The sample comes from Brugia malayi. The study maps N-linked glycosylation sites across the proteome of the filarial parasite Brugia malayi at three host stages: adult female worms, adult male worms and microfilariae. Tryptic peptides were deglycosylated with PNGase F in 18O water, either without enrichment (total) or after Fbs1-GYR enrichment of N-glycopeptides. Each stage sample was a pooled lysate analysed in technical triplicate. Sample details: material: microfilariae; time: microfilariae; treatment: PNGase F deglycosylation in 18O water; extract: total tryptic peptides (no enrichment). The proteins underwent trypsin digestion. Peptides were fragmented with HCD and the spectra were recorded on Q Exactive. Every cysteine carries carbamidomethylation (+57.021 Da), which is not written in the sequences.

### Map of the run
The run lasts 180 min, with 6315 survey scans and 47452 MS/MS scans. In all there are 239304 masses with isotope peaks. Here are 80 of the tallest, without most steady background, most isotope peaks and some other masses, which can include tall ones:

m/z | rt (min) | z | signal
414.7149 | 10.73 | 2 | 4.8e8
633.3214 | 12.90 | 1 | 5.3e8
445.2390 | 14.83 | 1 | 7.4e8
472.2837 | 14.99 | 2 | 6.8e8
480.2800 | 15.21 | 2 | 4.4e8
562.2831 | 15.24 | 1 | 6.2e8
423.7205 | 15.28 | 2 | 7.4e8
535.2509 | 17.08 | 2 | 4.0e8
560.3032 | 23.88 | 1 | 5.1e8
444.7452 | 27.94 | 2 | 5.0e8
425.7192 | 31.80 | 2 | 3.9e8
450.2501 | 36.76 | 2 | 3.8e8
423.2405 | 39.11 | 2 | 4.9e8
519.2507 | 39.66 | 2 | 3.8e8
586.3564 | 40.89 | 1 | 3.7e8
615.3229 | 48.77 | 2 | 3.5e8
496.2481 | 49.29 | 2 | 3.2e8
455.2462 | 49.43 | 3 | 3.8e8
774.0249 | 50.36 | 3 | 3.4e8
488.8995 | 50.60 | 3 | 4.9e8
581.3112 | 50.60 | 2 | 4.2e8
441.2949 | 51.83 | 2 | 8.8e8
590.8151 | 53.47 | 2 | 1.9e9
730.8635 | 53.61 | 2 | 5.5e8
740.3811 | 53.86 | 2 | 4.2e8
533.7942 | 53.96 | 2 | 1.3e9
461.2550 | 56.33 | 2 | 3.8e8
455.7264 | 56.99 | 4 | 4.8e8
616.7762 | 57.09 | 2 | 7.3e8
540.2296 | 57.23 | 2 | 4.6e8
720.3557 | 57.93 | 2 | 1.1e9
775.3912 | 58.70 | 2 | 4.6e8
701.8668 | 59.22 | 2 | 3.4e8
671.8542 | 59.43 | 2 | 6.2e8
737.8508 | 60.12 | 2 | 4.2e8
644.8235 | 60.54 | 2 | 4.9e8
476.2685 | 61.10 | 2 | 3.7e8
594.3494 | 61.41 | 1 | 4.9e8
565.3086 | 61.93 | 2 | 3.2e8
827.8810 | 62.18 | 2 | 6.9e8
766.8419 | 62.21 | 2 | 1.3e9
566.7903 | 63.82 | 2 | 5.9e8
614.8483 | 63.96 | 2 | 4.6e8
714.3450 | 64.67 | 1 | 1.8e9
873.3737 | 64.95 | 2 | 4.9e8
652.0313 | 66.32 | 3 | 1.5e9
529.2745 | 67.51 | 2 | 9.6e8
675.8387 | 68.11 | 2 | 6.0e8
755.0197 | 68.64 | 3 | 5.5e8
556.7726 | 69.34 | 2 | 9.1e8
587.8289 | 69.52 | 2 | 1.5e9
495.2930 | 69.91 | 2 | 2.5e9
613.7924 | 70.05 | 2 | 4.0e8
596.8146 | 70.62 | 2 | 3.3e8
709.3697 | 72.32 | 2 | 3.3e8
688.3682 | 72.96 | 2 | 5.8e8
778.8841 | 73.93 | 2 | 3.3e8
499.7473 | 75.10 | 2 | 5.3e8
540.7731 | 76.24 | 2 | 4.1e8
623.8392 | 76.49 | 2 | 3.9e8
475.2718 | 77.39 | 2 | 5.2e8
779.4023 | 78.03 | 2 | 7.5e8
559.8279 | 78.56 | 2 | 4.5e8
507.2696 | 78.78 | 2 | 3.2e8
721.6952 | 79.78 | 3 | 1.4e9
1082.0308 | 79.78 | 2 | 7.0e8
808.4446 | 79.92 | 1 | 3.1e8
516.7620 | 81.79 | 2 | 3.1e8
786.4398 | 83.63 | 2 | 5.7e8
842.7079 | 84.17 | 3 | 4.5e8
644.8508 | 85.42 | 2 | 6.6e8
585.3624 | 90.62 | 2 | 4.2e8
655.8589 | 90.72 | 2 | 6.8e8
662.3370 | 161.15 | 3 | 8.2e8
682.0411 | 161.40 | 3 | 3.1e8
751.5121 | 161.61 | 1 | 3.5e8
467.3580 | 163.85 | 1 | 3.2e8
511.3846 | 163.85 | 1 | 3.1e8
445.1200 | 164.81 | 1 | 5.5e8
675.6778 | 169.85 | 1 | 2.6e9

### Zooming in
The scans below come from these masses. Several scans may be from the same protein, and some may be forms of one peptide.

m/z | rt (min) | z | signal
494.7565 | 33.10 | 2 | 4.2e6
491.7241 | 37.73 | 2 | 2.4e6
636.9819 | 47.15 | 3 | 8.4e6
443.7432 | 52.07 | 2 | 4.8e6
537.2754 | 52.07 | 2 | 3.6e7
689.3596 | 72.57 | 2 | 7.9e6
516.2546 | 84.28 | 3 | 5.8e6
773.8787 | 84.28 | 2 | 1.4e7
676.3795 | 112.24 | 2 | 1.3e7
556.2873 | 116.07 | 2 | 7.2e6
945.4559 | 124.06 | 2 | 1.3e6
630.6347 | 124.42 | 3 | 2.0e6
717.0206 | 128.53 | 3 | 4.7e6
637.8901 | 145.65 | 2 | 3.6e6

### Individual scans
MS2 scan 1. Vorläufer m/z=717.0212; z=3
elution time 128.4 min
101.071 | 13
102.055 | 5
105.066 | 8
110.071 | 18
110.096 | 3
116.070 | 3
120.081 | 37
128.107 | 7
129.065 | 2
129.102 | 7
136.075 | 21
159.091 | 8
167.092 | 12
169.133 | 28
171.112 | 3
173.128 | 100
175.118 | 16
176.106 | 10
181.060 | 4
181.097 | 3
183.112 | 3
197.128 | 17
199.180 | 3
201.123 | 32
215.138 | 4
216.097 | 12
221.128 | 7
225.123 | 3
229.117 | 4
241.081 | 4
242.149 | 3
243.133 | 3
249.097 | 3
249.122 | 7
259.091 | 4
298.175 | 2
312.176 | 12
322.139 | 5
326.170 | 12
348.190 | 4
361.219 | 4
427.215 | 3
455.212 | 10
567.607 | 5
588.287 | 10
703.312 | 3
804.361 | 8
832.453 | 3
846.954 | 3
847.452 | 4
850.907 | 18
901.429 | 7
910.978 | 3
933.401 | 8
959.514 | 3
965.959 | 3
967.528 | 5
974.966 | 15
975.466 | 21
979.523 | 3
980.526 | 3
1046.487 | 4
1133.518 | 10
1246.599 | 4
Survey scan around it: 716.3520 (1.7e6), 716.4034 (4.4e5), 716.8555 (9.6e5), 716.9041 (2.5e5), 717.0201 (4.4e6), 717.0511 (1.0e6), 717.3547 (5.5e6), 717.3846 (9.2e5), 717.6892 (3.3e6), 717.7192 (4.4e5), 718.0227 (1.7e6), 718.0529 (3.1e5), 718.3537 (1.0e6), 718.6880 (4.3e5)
Ions assigned: a2 (173.128), imm F (120.081), b2 (201.123), internal PV-28 (169.133), y16^2+ iso1 (975.466), y14^2+ (850.907), imm H (110.071), internal PV (197.128), y1 (175.118), y16^2+ (974.966), y2 (312.176), internal PVE (326.170), internal PVEE (455.212), y4 (588.287), y9 (1133.518), y6 (804.361), y7 (933.401), internal FT (249.122), internal FT-28 (221.128), y15^2+ (901.429), imm E (102.055), internal EE (259.091), y8 (1046.487), internal VE (229.117), y10 (1246.599), internal EL-28 (215.138), b3 (348.190), internal EE-18 (241.081), internal EL (243.133), internal TPVE (427.215), y16-18^2+ (965.959), internal EL-18 (225.123), b2-18 (183.112), y5 (703.312), internal TPV (298.175)
Possible sequences: {"TVFTPVEELSLETDFEHR": "firm"}
From: ATP-dependent 6-phosphofructokinase (bma-pfk-1.1.1, A0A0H5S305)

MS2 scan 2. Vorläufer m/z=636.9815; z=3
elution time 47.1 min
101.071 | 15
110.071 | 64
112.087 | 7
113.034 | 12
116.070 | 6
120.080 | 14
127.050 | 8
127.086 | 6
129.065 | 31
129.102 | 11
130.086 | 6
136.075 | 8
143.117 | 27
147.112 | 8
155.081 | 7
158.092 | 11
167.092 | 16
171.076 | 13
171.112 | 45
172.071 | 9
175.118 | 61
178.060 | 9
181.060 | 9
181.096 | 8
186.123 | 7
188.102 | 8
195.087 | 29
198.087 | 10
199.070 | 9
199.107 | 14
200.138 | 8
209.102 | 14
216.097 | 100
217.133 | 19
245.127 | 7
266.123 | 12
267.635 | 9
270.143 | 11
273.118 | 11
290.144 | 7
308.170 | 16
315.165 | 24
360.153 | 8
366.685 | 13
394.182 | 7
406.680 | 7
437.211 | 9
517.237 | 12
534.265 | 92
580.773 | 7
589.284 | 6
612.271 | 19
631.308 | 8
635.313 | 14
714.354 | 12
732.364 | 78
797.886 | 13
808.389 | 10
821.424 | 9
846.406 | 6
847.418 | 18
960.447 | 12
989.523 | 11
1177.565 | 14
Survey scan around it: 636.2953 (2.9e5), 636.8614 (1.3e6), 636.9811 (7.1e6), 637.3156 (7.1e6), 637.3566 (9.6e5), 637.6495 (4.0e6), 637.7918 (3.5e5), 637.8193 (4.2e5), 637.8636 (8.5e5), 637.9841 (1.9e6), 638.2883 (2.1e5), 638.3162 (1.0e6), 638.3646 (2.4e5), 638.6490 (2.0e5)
Ions assigned: b2 (216.097), y4 (534.265), y6 (732.364), imm H (110.071), y1 (175.118), internal LG (171.112), internal GH (195.087), internal LG-28 (143.117), b3 (315.165), internal PF-28 (217.133), y16^2+ (847.418), internal GH-28 (167.092), internal LGH (308.170), imm Q (101.071), y5 (635.313), b12 (1177.565), imm F (120.080), internal PT (199.107), internal HA (209.102), y6^2+ (366.685), y15^2+ (797.886), y4-17 (517.237), internal GHA (266.123), y9 (960.447), y6-18 (714.354), y1-17 (158.092), y2-17 (273.118), b2-18 (198.087), b8 (821.424), y4^2+ (267.635), y3 (437.211), internal GN (172.071), b2-17 (199.070), precursor-17^3+ (631.308), internal PT-18 (181.096), internal PFD (360.153), a2 (188.102), internal GHAQ (394.182), imm R-17 (112.087), internal PF (245.127), y2 (290.144), b12-17^2+ (580.773), b12^2+ (589.284), y7 (846.406)
Possible sequences: {"TNVLGHAQQGGNPTPFDR": "firm"}
From: ATP-dependent 6-phosphofructokinase (bma-pfk-1.1.1, A0A0H5S305)

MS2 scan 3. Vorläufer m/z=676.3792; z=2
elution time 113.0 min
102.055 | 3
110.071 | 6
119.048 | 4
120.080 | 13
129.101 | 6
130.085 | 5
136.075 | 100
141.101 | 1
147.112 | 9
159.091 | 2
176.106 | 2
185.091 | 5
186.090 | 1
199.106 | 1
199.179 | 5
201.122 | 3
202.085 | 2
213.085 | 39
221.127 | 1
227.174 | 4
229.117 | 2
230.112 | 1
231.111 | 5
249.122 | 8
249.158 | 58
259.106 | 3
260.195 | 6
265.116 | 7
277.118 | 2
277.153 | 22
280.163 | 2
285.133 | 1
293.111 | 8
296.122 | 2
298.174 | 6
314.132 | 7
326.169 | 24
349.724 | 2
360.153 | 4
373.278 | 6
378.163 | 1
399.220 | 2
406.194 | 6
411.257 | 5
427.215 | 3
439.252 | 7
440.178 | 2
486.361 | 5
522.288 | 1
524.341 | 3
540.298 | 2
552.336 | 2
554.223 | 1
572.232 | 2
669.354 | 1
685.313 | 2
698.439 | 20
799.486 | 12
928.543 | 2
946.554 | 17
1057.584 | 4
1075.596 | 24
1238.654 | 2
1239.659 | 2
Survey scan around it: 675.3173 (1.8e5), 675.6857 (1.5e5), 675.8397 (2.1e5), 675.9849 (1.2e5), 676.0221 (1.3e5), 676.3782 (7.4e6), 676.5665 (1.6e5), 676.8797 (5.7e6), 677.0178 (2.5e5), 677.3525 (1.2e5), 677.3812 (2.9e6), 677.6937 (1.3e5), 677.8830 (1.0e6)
Ions assigned: imm Y (136.075), a2 (249.158), internal PD (213.085), y9 (1075.596), internal PDI (326.169), b2 (277.153), y6 (698.439), y8 (946.554), imm F (120.080), y7 (799.486), y1 (147.112), internal FT (249.122), internal YE (293.111), internal YE-28 (265.116), internal PDIL (439.252), internal TPD (314.132), b3 (406.194), y2 (260.195), y1-18 (129.101), y3 (373.278), y4 (486.361), y1-17 (130.085), internal PD-28 (185.091), internal FT-18 (231.111), internal IL-28 (199.179), internal EFT-18 (360.153), internal IL (227.174), y9-18 (1057.584), internal EF-18 (259.106), imm E (102.055), internal TPDI (427.215), internal DI-28 (201.122), internal PDILL (552.336), internal TPD-18 (296.122), internal DI (229.117), internal EF (277.118), y6^2+ (349.724), y10 iso1 (1239.659), y8-18 (928.543), y10 (1238.654), internal YEF (440.178), internal FT-28 (221.127), internal EFT (378.163), internal TP (199.106)
Possible sequences: {"LYEFTPDILLK": "firm"}
From: Citrate synthase (bma-cts-1, A0A0H5S3C9)

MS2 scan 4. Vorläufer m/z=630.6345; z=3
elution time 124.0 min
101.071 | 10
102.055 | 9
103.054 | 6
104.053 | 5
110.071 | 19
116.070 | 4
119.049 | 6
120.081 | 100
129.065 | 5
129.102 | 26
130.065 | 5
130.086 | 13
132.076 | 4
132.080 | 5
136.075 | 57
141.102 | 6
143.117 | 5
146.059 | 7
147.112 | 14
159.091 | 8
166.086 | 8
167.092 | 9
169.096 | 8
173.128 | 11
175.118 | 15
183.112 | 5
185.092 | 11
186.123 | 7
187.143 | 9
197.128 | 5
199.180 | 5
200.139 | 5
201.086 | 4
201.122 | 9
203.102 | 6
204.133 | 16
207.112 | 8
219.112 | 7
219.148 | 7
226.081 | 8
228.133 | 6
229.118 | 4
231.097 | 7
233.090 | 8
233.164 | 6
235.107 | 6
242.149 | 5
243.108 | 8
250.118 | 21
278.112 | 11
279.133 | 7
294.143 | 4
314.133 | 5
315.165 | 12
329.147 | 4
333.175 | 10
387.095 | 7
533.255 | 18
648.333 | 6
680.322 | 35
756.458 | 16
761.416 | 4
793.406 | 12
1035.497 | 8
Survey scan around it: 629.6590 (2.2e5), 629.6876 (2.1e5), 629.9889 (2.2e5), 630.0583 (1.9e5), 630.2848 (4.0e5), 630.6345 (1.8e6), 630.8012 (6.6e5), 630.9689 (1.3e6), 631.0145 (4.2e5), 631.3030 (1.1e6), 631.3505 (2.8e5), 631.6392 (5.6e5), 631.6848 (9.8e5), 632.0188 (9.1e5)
Ions assigned: imm F (120.081), imm Y (136.075), y6 (680.322), y1-18 (129.102), a2 (250.118), y5 (533.255), y2 (204.133), y1 (147.112), y1-17 (130.086), y7 (793.406), y3-18 (315.165), b2 (278.112), internal TT-18 (185.092), y3 (333.175), imm Q (101.071), y3^2+ (167.092), imm E (102.055), internal NQ (243.108), y9 (1035.497), internal FA (219.112), internal TE (231.097), y2-18 (186.123), internal TT (203.102), internal QL (242.149), internal AE (201.086)
Possible sequences: {"NYTTEFVNQLFAEEGK": "firm"}
From: ATP-dependent 6-phosphofructokinase (bma-pfk-1.1.1, A0A0H5S305)

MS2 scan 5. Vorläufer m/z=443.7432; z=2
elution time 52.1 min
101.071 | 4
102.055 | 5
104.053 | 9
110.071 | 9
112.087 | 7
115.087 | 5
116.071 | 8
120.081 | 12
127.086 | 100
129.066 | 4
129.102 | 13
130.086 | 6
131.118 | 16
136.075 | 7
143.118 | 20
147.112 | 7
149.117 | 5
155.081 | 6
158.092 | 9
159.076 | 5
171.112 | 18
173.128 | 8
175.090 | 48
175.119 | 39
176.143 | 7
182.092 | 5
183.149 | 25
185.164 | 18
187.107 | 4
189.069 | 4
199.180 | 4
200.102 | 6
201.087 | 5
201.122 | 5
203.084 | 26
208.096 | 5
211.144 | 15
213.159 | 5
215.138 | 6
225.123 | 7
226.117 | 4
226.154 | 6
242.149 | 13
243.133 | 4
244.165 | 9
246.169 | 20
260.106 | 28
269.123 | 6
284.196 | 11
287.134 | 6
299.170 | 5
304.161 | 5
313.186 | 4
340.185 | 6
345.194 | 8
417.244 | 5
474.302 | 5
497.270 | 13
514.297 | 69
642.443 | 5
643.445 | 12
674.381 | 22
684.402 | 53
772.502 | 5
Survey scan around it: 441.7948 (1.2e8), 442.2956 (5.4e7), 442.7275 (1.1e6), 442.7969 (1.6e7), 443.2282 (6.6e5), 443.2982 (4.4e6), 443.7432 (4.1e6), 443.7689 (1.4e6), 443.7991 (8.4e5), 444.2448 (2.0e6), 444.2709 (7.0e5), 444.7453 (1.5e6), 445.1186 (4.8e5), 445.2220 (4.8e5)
Ions assigned: y4 (514.297), y6 (684.402), a2 (175.090), y1 (175.119), b3 (260.106), b2 (203.084), y4-17 (497.270), y1-17 (158.092), imm M (104.053), imm R-17 (112.087), y2-17 (287.134), internal PLE (340.185), imm E (102.055), y3 (417.244), y2 (304.161)
Possible sequences: {"AMGLPLER": "firm"}
From: Citrate synthase (bma-cts-1, A0A0H5S3C9)

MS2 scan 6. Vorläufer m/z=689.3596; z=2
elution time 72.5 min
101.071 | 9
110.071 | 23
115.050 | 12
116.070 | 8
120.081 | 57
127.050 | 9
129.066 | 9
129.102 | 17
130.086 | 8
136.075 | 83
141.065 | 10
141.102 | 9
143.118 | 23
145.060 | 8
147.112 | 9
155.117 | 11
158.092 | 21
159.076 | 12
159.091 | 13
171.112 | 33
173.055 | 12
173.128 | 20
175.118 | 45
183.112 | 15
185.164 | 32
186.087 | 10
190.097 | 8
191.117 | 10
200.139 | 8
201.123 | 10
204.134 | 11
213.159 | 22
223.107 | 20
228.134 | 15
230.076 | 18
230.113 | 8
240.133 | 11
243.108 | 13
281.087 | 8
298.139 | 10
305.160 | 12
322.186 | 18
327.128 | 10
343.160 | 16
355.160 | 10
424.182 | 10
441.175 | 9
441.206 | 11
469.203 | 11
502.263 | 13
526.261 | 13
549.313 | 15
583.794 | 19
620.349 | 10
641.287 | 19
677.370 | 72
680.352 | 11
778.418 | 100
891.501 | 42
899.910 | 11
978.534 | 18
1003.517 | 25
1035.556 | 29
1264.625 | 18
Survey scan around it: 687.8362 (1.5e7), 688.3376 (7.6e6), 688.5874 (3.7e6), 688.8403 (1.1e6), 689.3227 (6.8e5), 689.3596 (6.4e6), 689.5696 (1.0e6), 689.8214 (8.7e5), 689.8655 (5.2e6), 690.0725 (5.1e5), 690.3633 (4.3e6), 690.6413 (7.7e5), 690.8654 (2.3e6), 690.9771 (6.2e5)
Ions assigned: y7 (778.418), y6 (677.370), imm F (120.081), y1 (175.118), y8 (891.501), b2 (171.112), y10 (1035.556), a2 (143.118), y1-17 (158.092), internal SL-28 (173.128), y2 (322.186), internal GGD (230.076), y13 (1264.625), y9 (978.534), b4 (343.160), b3 (228.134), y4 (549.313), internal SL-18 (183.112), internal GAN (243.108), internal TG (159.076), internal GD (173.055), internal GG (115.050), y2-17 (305.160), b6-18 (469.203), precursor-18^2+ (680.352), y5 (620.349), internal AN (186.087), internal TG-18 (141.065), internal SL (201.123), internal GA (129.066), internal GS-18 (127.050), internal GA-28 (101.071), a3 (200.139), internal GS (145.060), internal TGA (230.113)
Possible sequences: {"IGGDGSLTGANLFR": "firm"}
From: ATP-dependent 6-phosphofructokinase (bma-pfk-1.1.1, A0A0H5S305)

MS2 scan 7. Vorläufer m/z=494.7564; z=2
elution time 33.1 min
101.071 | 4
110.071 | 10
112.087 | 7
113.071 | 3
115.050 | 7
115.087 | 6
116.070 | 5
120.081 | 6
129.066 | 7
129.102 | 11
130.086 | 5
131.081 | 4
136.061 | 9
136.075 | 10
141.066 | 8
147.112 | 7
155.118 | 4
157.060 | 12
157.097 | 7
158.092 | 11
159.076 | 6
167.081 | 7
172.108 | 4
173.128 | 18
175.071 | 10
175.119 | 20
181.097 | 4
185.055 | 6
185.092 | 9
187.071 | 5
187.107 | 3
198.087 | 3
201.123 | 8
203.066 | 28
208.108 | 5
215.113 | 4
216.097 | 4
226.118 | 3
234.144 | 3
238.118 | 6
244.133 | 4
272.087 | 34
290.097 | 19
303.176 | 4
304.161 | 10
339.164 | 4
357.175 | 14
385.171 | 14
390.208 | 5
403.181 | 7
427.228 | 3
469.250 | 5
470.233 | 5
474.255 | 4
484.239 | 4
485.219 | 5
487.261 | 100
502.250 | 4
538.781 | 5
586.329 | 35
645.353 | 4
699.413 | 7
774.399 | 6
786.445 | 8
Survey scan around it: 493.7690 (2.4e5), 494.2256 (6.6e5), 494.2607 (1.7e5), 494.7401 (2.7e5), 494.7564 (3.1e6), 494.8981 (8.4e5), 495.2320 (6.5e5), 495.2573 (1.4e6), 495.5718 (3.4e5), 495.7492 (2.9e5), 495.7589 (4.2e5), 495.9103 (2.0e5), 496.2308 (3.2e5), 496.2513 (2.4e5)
Ions assigned: y5 (487.261), y6 (586.329), b3-18 (272.087), b2 (203.066), y1 (175.119), b3 (290.097), internal SI-28 (173.128), b4-18 (385.171), y1-17 (158.092), a2 (175.071), internal PS (185.092), internal SA-18 (141.066), internal SI (201.123), y8 (786.445), y7 (699.413), internal PS-18 (167.081), b4 (403.181), internal PS-28 (157.097), internal AG (129.066), imm R-17 (112.087), internal SA (159.076), b2-18 (185.055), y5-17 (470.233), y4 (390.208), y5-18 (469.250), internal AG-28 (101.071), internal SA-28 (131.081), internal SAG (216.097), y5^2+ (244.133), b5-18 (484.239), a5 (474.255), y3 (303.176), b5 (502.250), y2-17 (215.113), internal SAG-18 (198.087)
Possible sequences: {"SDSIVPSAGR": "firm"}
From: ATP-dependent 6-phosphofructokinase (bma-pfk-1.1.1, A0A0H5S305)

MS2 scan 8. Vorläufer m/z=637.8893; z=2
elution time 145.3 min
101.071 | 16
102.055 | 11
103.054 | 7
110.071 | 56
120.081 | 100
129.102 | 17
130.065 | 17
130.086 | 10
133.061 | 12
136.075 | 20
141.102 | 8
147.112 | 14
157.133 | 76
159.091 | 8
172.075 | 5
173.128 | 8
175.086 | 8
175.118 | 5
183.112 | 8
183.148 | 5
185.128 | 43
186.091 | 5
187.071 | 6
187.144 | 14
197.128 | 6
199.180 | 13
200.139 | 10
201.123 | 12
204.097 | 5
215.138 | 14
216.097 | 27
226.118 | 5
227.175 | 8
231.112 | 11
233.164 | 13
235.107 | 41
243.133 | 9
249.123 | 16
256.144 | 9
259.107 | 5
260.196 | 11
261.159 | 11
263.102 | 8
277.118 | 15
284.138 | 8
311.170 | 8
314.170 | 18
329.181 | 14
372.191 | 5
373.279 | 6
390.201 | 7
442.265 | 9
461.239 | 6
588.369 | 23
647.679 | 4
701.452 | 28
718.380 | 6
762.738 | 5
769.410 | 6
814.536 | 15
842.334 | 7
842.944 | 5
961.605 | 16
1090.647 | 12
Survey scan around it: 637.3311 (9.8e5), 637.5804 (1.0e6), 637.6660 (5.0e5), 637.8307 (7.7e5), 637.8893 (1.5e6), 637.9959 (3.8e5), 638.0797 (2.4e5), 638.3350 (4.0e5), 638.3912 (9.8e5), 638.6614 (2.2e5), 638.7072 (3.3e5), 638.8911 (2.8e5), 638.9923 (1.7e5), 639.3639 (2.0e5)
Ions assigned: imm F (120.081), a2 (157.133), b2 (185.128), y6 (701.452), internal SQ (216.097), y5 (588.369), b3 (314.170), y1-18 (129.102), y8 (961.605), imm Q (101.071), internal EF-28 (249.123), internal EF (277.118), y7 (814.536), y1 (147.112), internal ISQ (329.181), internal LE-28 (215.138), internal II-28 (199.180), internal FI-28 (233.164), internal IS (201.123), y9 (1090.647), imm E (102.055), y2 (260.196), internal FI (261.159), y1-17 (130.086), internal IISQ (442.265), internal LE (243.133), internal II (227.175), internal ISQ-18 (311.170), internal IS-28 (173.128), internal IS-18 (183.112), internal LEF (390.201), b4 (461.239), y3 (373.279), internal EF-18 (259.107), internal LEF-18 (372.191)
Possible sequences: {"ALEFIISQILK": "firm"}
From: ATP-dependent 6-phosphofructokinase (bma-pfk-1.1.1, A0A0H5S305)

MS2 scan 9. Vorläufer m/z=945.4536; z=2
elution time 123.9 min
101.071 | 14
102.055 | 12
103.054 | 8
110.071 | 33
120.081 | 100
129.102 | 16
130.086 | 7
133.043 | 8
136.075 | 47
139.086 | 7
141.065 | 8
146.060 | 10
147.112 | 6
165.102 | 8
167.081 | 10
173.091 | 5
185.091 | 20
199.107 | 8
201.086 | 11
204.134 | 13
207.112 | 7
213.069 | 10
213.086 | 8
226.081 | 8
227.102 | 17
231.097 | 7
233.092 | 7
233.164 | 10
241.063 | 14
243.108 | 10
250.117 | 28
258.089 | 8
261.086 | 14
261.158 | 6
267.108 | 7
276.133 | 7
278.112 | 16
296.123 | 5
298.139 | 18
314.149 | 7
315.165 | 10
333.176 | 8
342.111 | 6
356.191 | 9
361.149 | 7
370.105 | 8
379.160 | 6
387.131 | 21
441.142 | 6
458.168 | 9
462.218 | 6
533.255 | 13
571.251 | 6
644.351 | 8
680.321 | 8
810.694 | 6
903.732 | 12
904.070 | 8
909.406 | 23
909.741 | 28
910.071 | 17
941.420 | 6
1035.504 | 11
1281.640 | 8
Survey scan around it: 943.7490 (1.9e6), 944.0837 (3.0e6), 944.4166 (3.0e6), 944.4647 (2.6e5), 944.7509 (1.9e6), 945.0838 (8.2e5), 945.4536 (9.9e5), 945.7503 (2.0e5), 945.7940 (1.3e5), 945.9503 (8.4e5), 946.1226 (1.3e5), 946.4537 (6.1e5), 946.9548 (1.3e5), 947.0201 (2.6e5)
The same neutral mass as scan 4, in a different charge state and at about the same time. Recurring here: scan 4's b2, y1, y2, y3, y5, y6 and y9.
Ions assigned: imm F (120.081), imm Y (136.075), a2 (250.117), b2 (278.112), y1-18 (129.102), b2-17 (261.086), imm Q (101.071), y2 (204.134), y5 (533.255), imm E (102.055), y9 (1035.504), y3-18 (315.165), internal NQL (356.191), y3 (333.176), y11 (1281.640), y6 (680.321), y1-17 (130.086), b3-18 (361.149), y1 (147.112), b3 (379.160), y4 (462.218)
Possible sequences: {"NYTTEFVNQLFAEEGK": "firm"}
From: ATP-dependent 6-phosphofructokinase (bma-pfk-1.1.1, A0A0H5S305)

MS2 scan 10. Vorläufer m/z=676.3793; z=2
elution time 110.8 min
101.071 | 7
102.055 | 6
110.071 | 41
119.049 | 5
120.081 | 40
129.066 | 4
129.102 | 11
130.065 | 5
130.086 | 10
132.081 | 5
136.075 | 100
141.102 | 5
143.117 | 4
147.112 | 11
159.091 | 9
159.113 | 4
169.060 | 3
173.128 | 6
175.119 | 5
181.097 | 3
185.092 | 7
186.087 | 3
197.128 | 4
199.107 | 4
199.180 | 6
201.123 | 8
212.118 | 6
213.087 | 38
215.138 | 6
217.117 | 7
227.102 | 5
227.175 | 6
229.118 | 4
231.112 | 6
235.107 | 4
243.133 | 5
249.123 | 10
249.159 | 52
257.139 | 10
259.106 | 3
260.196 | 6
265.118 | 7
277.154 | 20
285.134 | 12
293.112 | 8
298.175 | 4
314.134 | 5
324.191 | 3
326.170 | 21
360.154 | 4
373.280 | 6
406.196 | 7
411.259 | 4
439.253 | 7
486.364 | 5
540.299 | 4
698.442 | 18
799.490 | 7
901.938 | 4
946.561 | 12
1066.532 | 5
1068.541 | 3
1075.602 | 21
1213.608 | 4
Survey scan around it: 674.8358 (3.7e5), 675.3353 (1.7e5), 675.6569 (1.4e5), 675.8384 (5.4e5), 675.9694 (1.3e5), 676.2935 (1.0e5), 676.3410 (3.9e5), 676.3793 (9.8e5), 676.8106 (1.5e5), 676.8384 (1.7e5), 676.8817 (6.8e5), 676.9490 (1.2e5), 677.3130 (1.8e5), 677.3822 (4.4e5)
The same precursor as scan 3, but 2 min earlier. Recurring here: scan 3's y1, y2, y3, y4, y6, y7, y8 and y9.
Ions assigned: imm Y (136.075), a2 (249.159), imm F (120.081), internal PD (213.087), y9 (1075.602), internal PDI (326.170), b2 (277.154), y6 (698.442), y8 (946.561), y1 (147.112), y1-18 (129.102), internal FT (249.123), y1-17 (130.086), internal YE (293.112), internal DI-28 (201.123), y7 (799.490), b3 (406.196), internal PD-28 (185.092), internal YE-28 (265.118), internal PDIL (439.253), y3 (373.280), internal IL (227.175), imm E (102.055), y2 (260.196), internal IL-28 (199.180), internal FT-18 (231.112), y4 (486.364), internal TPD (314.134), internal DI (229.118), internal TP (199.107), internal TP-18 (181.097)
Possible sequences: {"LYEFTPDILLK": "firm"}
From: Citrate synthase (bma-cts-1, A0A0H5S3C9)

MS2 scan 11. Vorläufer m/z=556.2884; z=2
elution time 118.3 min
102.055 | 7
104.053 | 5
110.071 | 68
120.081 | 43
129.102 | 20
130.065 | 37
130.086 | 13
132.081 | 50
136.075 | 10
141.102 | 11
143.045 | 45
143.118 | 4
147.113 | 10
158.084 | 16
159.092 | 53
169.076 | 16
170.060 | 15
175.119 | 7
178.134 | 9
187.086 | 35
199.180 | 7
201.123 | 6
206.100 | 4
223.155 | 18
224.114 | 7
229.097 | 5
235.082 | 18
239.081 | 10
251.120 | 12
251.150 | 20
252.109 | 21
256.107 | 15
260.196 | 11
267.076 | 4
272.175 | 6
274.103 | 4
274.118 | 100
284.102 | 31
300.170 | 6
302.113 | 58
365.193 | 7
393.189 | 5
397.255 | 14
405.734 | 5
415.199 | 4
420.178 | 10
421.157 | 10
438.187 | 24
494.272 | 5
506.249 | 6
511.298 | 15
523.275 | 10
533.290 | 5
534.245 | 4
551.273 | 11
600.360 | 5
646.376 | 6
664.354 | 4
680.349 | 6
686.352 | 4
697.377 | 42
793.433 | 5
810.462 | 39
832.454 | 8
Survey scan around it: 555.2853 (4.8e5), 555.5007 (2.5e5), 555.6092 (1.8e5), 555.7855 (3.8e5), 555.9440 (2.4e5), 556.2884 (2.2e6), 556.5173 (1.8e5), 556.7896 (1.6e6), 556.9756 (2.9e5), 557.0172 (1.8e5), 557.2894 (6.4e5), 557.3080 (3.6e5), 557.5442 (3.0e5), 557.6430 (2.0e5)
Ions assigned: a2 (274.118), imm H (110.071), b2 (302.113), imm W (159.092), y5 (697.377), y6 (810.462), b2-18 (284.102), internal WNH (438.187), internal NH (252.109), y1-18 (129.102), internal HL (251.150), internal HL-28 (223.155), y4 (511.298), y3 (397.255), y1-17 (130.086), internal IWNH (551.273), y2 (260.196), y1 (147.113), internal NH-28 (224.114), internal NHL (365.193), y5-17 (680.349), internal WI-28 (272.175), internal WI (300.170), y6^2+ (405.734), y4-17 (494.272), y6-17 (793.433), b3 (415.199)
Possible sequences: {"DWIWNHLK": "firm"}
From: Citrate synthase (bma-cts-1, A0A0H5S3C9)

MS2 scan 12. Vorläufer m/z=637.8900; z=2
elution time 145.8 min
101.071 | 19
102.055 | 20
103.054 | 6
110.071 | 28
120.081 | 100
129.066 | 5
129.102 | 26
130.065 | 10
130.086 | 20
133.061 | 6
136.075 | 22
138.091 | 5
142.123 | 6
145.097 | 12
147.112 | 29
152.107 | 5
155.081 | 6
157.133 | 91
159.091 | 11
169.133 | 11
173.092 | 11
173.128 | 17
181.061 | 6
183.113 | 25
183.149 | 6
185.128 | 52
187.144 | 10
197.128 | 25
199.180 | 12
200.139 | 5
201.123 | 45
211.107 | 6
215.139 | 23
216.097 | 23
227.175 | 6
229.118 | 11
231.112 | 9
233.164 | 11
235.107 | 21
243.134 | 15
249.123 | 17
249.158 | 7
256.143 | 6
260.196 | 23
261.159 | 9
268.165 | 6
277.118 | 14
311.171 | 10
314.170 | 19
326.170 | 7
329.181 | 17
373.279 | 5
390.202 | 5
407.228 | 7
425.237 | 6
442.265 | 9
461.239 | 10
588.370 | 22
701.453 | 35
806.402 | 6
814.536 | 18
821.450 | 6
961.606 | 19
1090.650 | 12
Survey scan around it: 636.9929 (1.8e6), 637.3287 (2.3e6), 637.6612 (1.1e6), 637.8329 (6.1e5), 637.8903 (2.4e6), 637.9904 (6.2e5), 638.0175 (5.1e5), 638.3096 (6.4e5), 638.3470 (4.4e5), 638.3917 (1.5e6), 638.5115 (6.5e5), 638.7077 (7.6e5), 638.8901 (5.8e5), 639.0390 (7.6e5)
Same precursor as scan 8. Shared peaks include that scan's y1, y2, y3, y5, y6, y7, y8 and y9.
Ions assigned: imm F (120.081), a2 (157.133), b2 (185.128), internal IS (201.123), y6 (701.453), y1 (147.112), y1-18 (129.102), internal IS-18 (183.113), internal SQ (216.097), y2 (260.196), internal LE-28 (215.139), y5 (588.370), y1-17 (130.086), imm E (102.055), imm Q (101.071), y8 (961.606), b3 (314.170), y7 (814.536), internal EF-28 (249.123), internal ISQ (329.181), internal IS-28 (173.128), internal LE (243.134), internal EF (277.118), y9 (1090.650), internal II-28 (199.180), internal FI-28 (233.164), internal ISQ-18 (311.171), b4 (461.239), internal IISQ (442.265), internal FI (261.159), internal II (227.175), y3 (373.279), internal LEF (390.202)
Possible sequences: {"ALEFIISQILK": "firm"}
From: ATP-dependent 6-phosphofructokinase (bma-pfk-1.1.1, A0A0H5S305)

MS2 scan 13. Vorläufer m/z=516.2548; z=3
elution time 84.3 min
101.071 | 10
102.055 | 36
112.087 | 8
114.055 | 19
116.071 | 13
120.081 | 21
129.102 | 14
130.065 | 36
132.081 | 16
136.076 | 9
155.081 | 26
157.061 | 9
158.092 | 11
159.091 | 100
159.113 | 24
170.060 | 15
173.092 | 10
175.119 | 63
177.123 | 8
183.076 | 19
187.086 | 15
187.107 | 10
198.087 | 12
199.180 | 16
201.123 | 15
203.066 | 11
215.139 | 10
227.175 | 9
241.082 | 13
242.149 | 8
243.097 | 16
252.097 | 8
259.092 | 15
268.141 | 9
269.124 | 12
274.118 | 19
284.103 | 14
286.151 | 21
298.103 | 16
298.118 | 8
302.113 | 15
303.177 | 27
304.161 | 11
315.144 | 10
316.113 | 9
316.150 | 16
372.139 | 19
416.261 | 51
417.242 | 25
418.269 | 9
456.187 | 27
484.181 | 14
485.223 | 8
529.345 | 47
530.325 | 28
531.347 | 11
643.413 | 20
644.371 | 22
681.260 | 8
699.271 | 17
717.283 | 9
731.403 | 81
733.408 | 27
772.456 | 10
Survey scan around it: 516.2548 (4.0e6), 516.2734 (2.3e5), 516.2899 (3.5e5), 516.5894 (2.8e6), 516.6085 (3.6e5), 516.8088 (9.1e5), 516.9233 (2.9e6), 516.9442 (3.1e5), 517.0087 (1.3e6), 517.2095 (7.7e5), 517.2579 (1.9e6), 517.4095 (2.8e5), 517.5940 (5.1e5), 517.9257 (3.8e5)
Ions assigned: imm W (159.091), y6 (731.403), y1 (175.119), y3 (416.261), y4 (529.345), a1 (102.055), y2 (303.177), internal SV-28 (159.113), y5 (644.371), y2-17 (286.151), internal DW-28 (274.118), b2-18 (183.076), b6-18 (699.271), internal II-28 (199.180), b3-18 (298.103), internal SDI (316.150), internal DW (302.113), b4-18 (484.181), y1-17 (158.092), internal SD (203.066), imm Q (101.071), internal WQ (315.144), a2 (173.092), internal SV (187.107), internal II (227.175), b3 (316.113), b6 (717.283), imm R-17 (112.087), internal IQ (242.149)
Possible sequences: {"EADWQSVSDIIQR": "firm"}
From: ATP-dependent 6-phosphofructokinase (bma-pfk-1.1.1, A0A0H5S305)

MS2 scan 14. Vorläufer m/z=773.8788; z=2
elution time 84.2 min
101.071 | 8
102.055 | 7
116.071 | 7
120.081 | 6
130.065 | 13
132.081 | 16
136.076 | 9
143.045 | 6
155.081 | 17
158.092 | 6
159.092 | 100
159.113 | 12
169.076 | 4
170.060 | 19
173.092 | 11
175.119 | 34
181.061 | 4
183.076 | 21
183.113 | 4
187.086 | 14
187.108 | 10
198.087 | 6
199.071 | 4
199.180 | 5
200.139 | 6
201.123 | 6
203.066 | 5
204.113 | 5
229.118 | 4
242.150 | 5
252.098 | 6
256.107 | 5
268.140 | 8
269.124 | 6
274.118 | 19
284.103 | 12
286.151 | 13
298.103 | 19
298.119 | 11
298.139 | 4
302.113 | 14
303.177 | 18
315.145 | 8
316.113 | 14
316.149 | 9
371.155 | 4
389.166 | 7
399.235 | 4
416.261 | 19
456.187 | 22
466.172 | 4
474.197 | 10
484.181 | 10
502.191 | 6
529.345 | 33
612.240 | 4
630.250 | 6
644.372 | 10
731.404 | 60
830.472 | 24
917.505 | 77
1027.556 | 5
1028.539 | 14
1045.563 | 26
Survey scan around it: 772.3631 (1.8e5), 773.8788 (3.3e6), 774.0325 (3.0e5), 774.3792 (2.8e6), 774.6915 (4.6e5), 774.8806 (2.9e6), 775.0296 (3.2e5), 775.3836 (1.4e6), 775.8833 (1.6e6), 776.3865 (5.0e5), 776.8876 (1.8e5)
The same neutral mass as scan 13, in a different charge state and at about the same time. The peaks in common include scan 13's b3, y1, y2, y3, y4, y5 and y6.
Ions assigned: imm W (159.092), y8 (917.505), y6 (731.404), y1 (175.119), y4 (529.345), y9 (1045.563), y7 (830.472), b2-18 (183.076), internal DW-28 (274.118), y3 (416.261), b3-18 (298.103), y2 (303.177), b3 (316.113), y9-17 (1028.539), internal DW (302.113), y2-17 (286.151), internal SV-28 (159.113), a2 (173.092), y5 (644.372), internal SV (187.108), b4-18 (484.181), a4 (474.197), internal SDI (316.149), internal WQ (315.145), imm Q (101.071), internal SVSD (389.166), a1 (102.055), internal DI-28 (201.123), b5 (630.250), b4 (502.191), y1-17 (158.092), internal IQ (242.150), y9-18 (1027.556), internal SD (203.066), y3-17 (399.235), internal DI (229.118), b5-18 (612.240), internal SDI-18 (298.139)
Possible sequences: {"EADWQSVSDIIQR": "firm"}
From: ATP-dependent 6-phosphofructokinase (bma-pfk-1.1.1, A0A0H5S305)

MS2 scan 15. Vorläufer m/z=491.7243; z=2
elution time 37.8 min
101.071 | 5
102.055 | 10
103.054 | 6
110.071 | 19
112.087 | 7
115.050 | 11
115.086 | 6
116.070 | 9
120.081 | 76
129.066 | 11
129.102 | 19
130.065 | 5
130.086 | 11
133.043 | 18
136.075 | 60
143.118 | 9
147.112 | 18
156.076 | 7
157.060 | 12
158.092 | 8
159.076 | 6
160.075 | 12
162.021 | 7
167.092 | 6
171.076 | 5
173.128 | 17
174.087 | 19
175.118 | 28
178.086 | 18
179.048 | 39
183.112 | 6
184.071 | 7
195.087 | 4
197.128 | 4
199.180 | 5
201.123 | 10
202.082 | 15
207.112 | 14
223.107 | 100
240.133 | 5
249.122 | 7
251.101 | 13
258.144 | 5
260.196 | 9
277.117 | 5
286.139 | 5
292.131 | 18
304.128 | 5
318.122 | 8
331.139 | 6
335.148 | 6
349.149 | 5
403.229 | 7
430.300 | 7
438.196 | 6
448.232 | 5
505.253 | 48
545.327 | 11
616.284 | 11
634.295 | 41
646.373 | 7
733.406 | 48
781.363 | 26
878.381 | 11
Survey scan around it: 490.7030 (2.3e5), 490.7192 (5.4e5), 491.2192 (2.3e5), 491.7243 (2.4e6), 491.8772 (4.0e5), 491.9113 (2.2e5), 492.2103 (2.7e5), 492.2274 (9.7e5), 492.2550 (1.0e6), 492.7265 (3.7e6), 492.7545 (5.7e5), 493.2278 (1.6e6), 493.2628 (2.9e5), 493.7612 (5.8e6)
Ions assigned: imm F (120.081), y4 (505.253), y5 (634.295), y1 (175.118), y6 (781.363), a2 (174.087), imm C(cam) (133.043), b2 (202.082), y5-18 (616.284), imm E (102.055), y1-17 (158.092), y2-17 (318.122), b2-18 (184.071), imm R-17 (112.087), y2 (335.148), b3-18 (331.139), b3 (349.149), y3 (448.232)
Possible sequences: {"NSFEGLCR": "firm"}
From: ATP-dependent 6-phosphofructokinase (bma-pfk-1.1.1, A0A0H5S305)

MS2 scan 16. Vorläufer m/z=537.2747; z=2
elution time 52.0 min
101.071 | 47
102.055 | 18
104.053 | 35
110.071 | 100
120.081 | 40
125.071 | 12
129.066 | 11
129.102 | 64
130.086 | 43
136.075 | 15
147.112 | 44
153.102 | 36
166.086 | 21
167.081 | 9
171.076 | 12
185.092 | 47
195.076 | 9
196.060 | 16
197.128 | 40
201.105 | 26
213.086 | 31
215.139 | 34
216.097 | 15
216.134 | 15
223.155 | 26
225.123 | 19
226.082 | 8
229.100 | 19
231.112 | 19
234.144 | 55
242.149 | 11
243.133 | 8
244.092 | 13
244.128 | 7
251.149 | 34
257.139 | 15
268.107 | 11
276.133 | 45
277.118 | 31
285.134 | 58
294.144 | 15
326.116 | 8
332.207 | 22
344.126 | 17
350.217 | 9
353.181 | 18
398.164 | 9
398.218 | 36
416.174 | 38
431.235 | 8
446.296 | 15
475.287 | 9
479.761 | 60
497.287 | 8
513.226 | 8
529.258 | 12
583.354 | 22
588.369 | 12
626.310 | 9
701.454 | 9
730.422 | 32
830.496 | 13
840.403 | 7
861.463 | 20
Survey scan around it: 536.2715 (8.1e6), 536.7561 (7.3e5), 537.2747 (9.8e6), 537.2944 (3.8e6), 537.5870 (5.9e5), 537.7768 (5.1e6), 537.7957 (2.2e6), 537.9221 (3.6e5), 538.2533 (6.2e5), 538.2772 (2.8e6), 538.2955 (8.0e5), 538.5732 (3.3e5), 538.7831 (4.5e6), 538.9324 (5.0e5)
Ions assigned: imm H (110.071), y1-18 (129.102), y8^2+ (479.761), internal FH (285.134), y2 (234.144), a2 (185.092), y1 (147.112), y1-17 (130.086), imm F (120.081), internal MFH (416.174), internal FHL (398.218), imm M (104.053), internal HL (251.149), y4-17^2+ (215.139), y6 (730.422), b2 (213.086), internal HL-28 (223.155), internal PM-28 (201.105), y5 (583.354), y7 (861.463), internal PM (229.100), b3 (344.126), y4 (446.296), y2-18 (216.134), internal FH-28 (257.139), internal MFHL (529.258), internal HLV (350.217), internal PMFHL (626.310), b2-18 (195.076), internal PMFH (513.226), internal FHLV (497.287), b3-18 (326.116), y7^2+ (431.235), b7 (840.403)
Possible sequences: {"DPMFHLVSK": "firm"}
From: Citrate synthase (bma-cts-1, A0A0H5S3C9)

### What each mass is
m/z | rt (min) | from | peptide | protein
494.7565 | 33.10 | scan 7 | SDSIVPSAGR | bma-pfk-1.1.1
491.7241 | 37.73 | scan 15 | NSFEGLCR | bma-pfk-1.1.1
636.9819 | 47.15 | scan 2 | TNVLGHAQQGGNPTPFDR | bma-pfk-1.1.1
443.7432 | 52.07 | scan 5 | AMGLPLER | bma-cts-1
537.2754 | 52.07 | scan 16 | DPMFHLVSK | bma-cts-1
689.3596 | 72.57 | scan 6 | IGGDGSLTGANLFR | bma-pfk-1.1.1
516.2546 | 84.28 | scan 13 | EADWQSVSDIIQR | bma-pfk-1.1.1
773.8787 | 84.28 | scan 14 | EADWQSVSDIIQR | bma-pfk-1.1.1
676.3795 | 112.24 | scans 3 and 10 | LYEFTPDILLK | bma-cts-1
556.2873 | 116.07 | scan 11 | DWIWNHLK | bma-cts-1
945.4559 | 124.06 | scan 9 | NYTTEFVNQLFAEEGK | bma-pfk-1.1.1
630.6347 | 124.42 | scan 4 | NYTTEFVNQLFAEEGK | bma-pfk-1.1.1
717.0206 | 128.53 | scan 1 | TVFTPVEELSLETDFEHR | bma-pfk-1.1.1
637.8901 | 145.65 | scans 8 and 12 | ALEFIISQILK | bma-pfk-1.1.1

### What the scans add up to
- Scans 1, 2, 4, 6, 7, 8, 9, 12, 13, 14 and 15: 8 peptides of ATP-dependent 6-phosphofructokinase (bma-pfk-1.1.1, A0A0H5S305). These scans cover residues 61-70, 134-146, 183-196, 507-514, 703-718, 725-742, 752-762 and 789-806 of its 845 residues.
- Scans 3, 5, 10, 11 and 16: 4 peptides of Citrate synthase (bma-cts-1, A0A0H5S3C9). These scans cover residues 384-391, 425-444 and 495-502 of its 518 residues.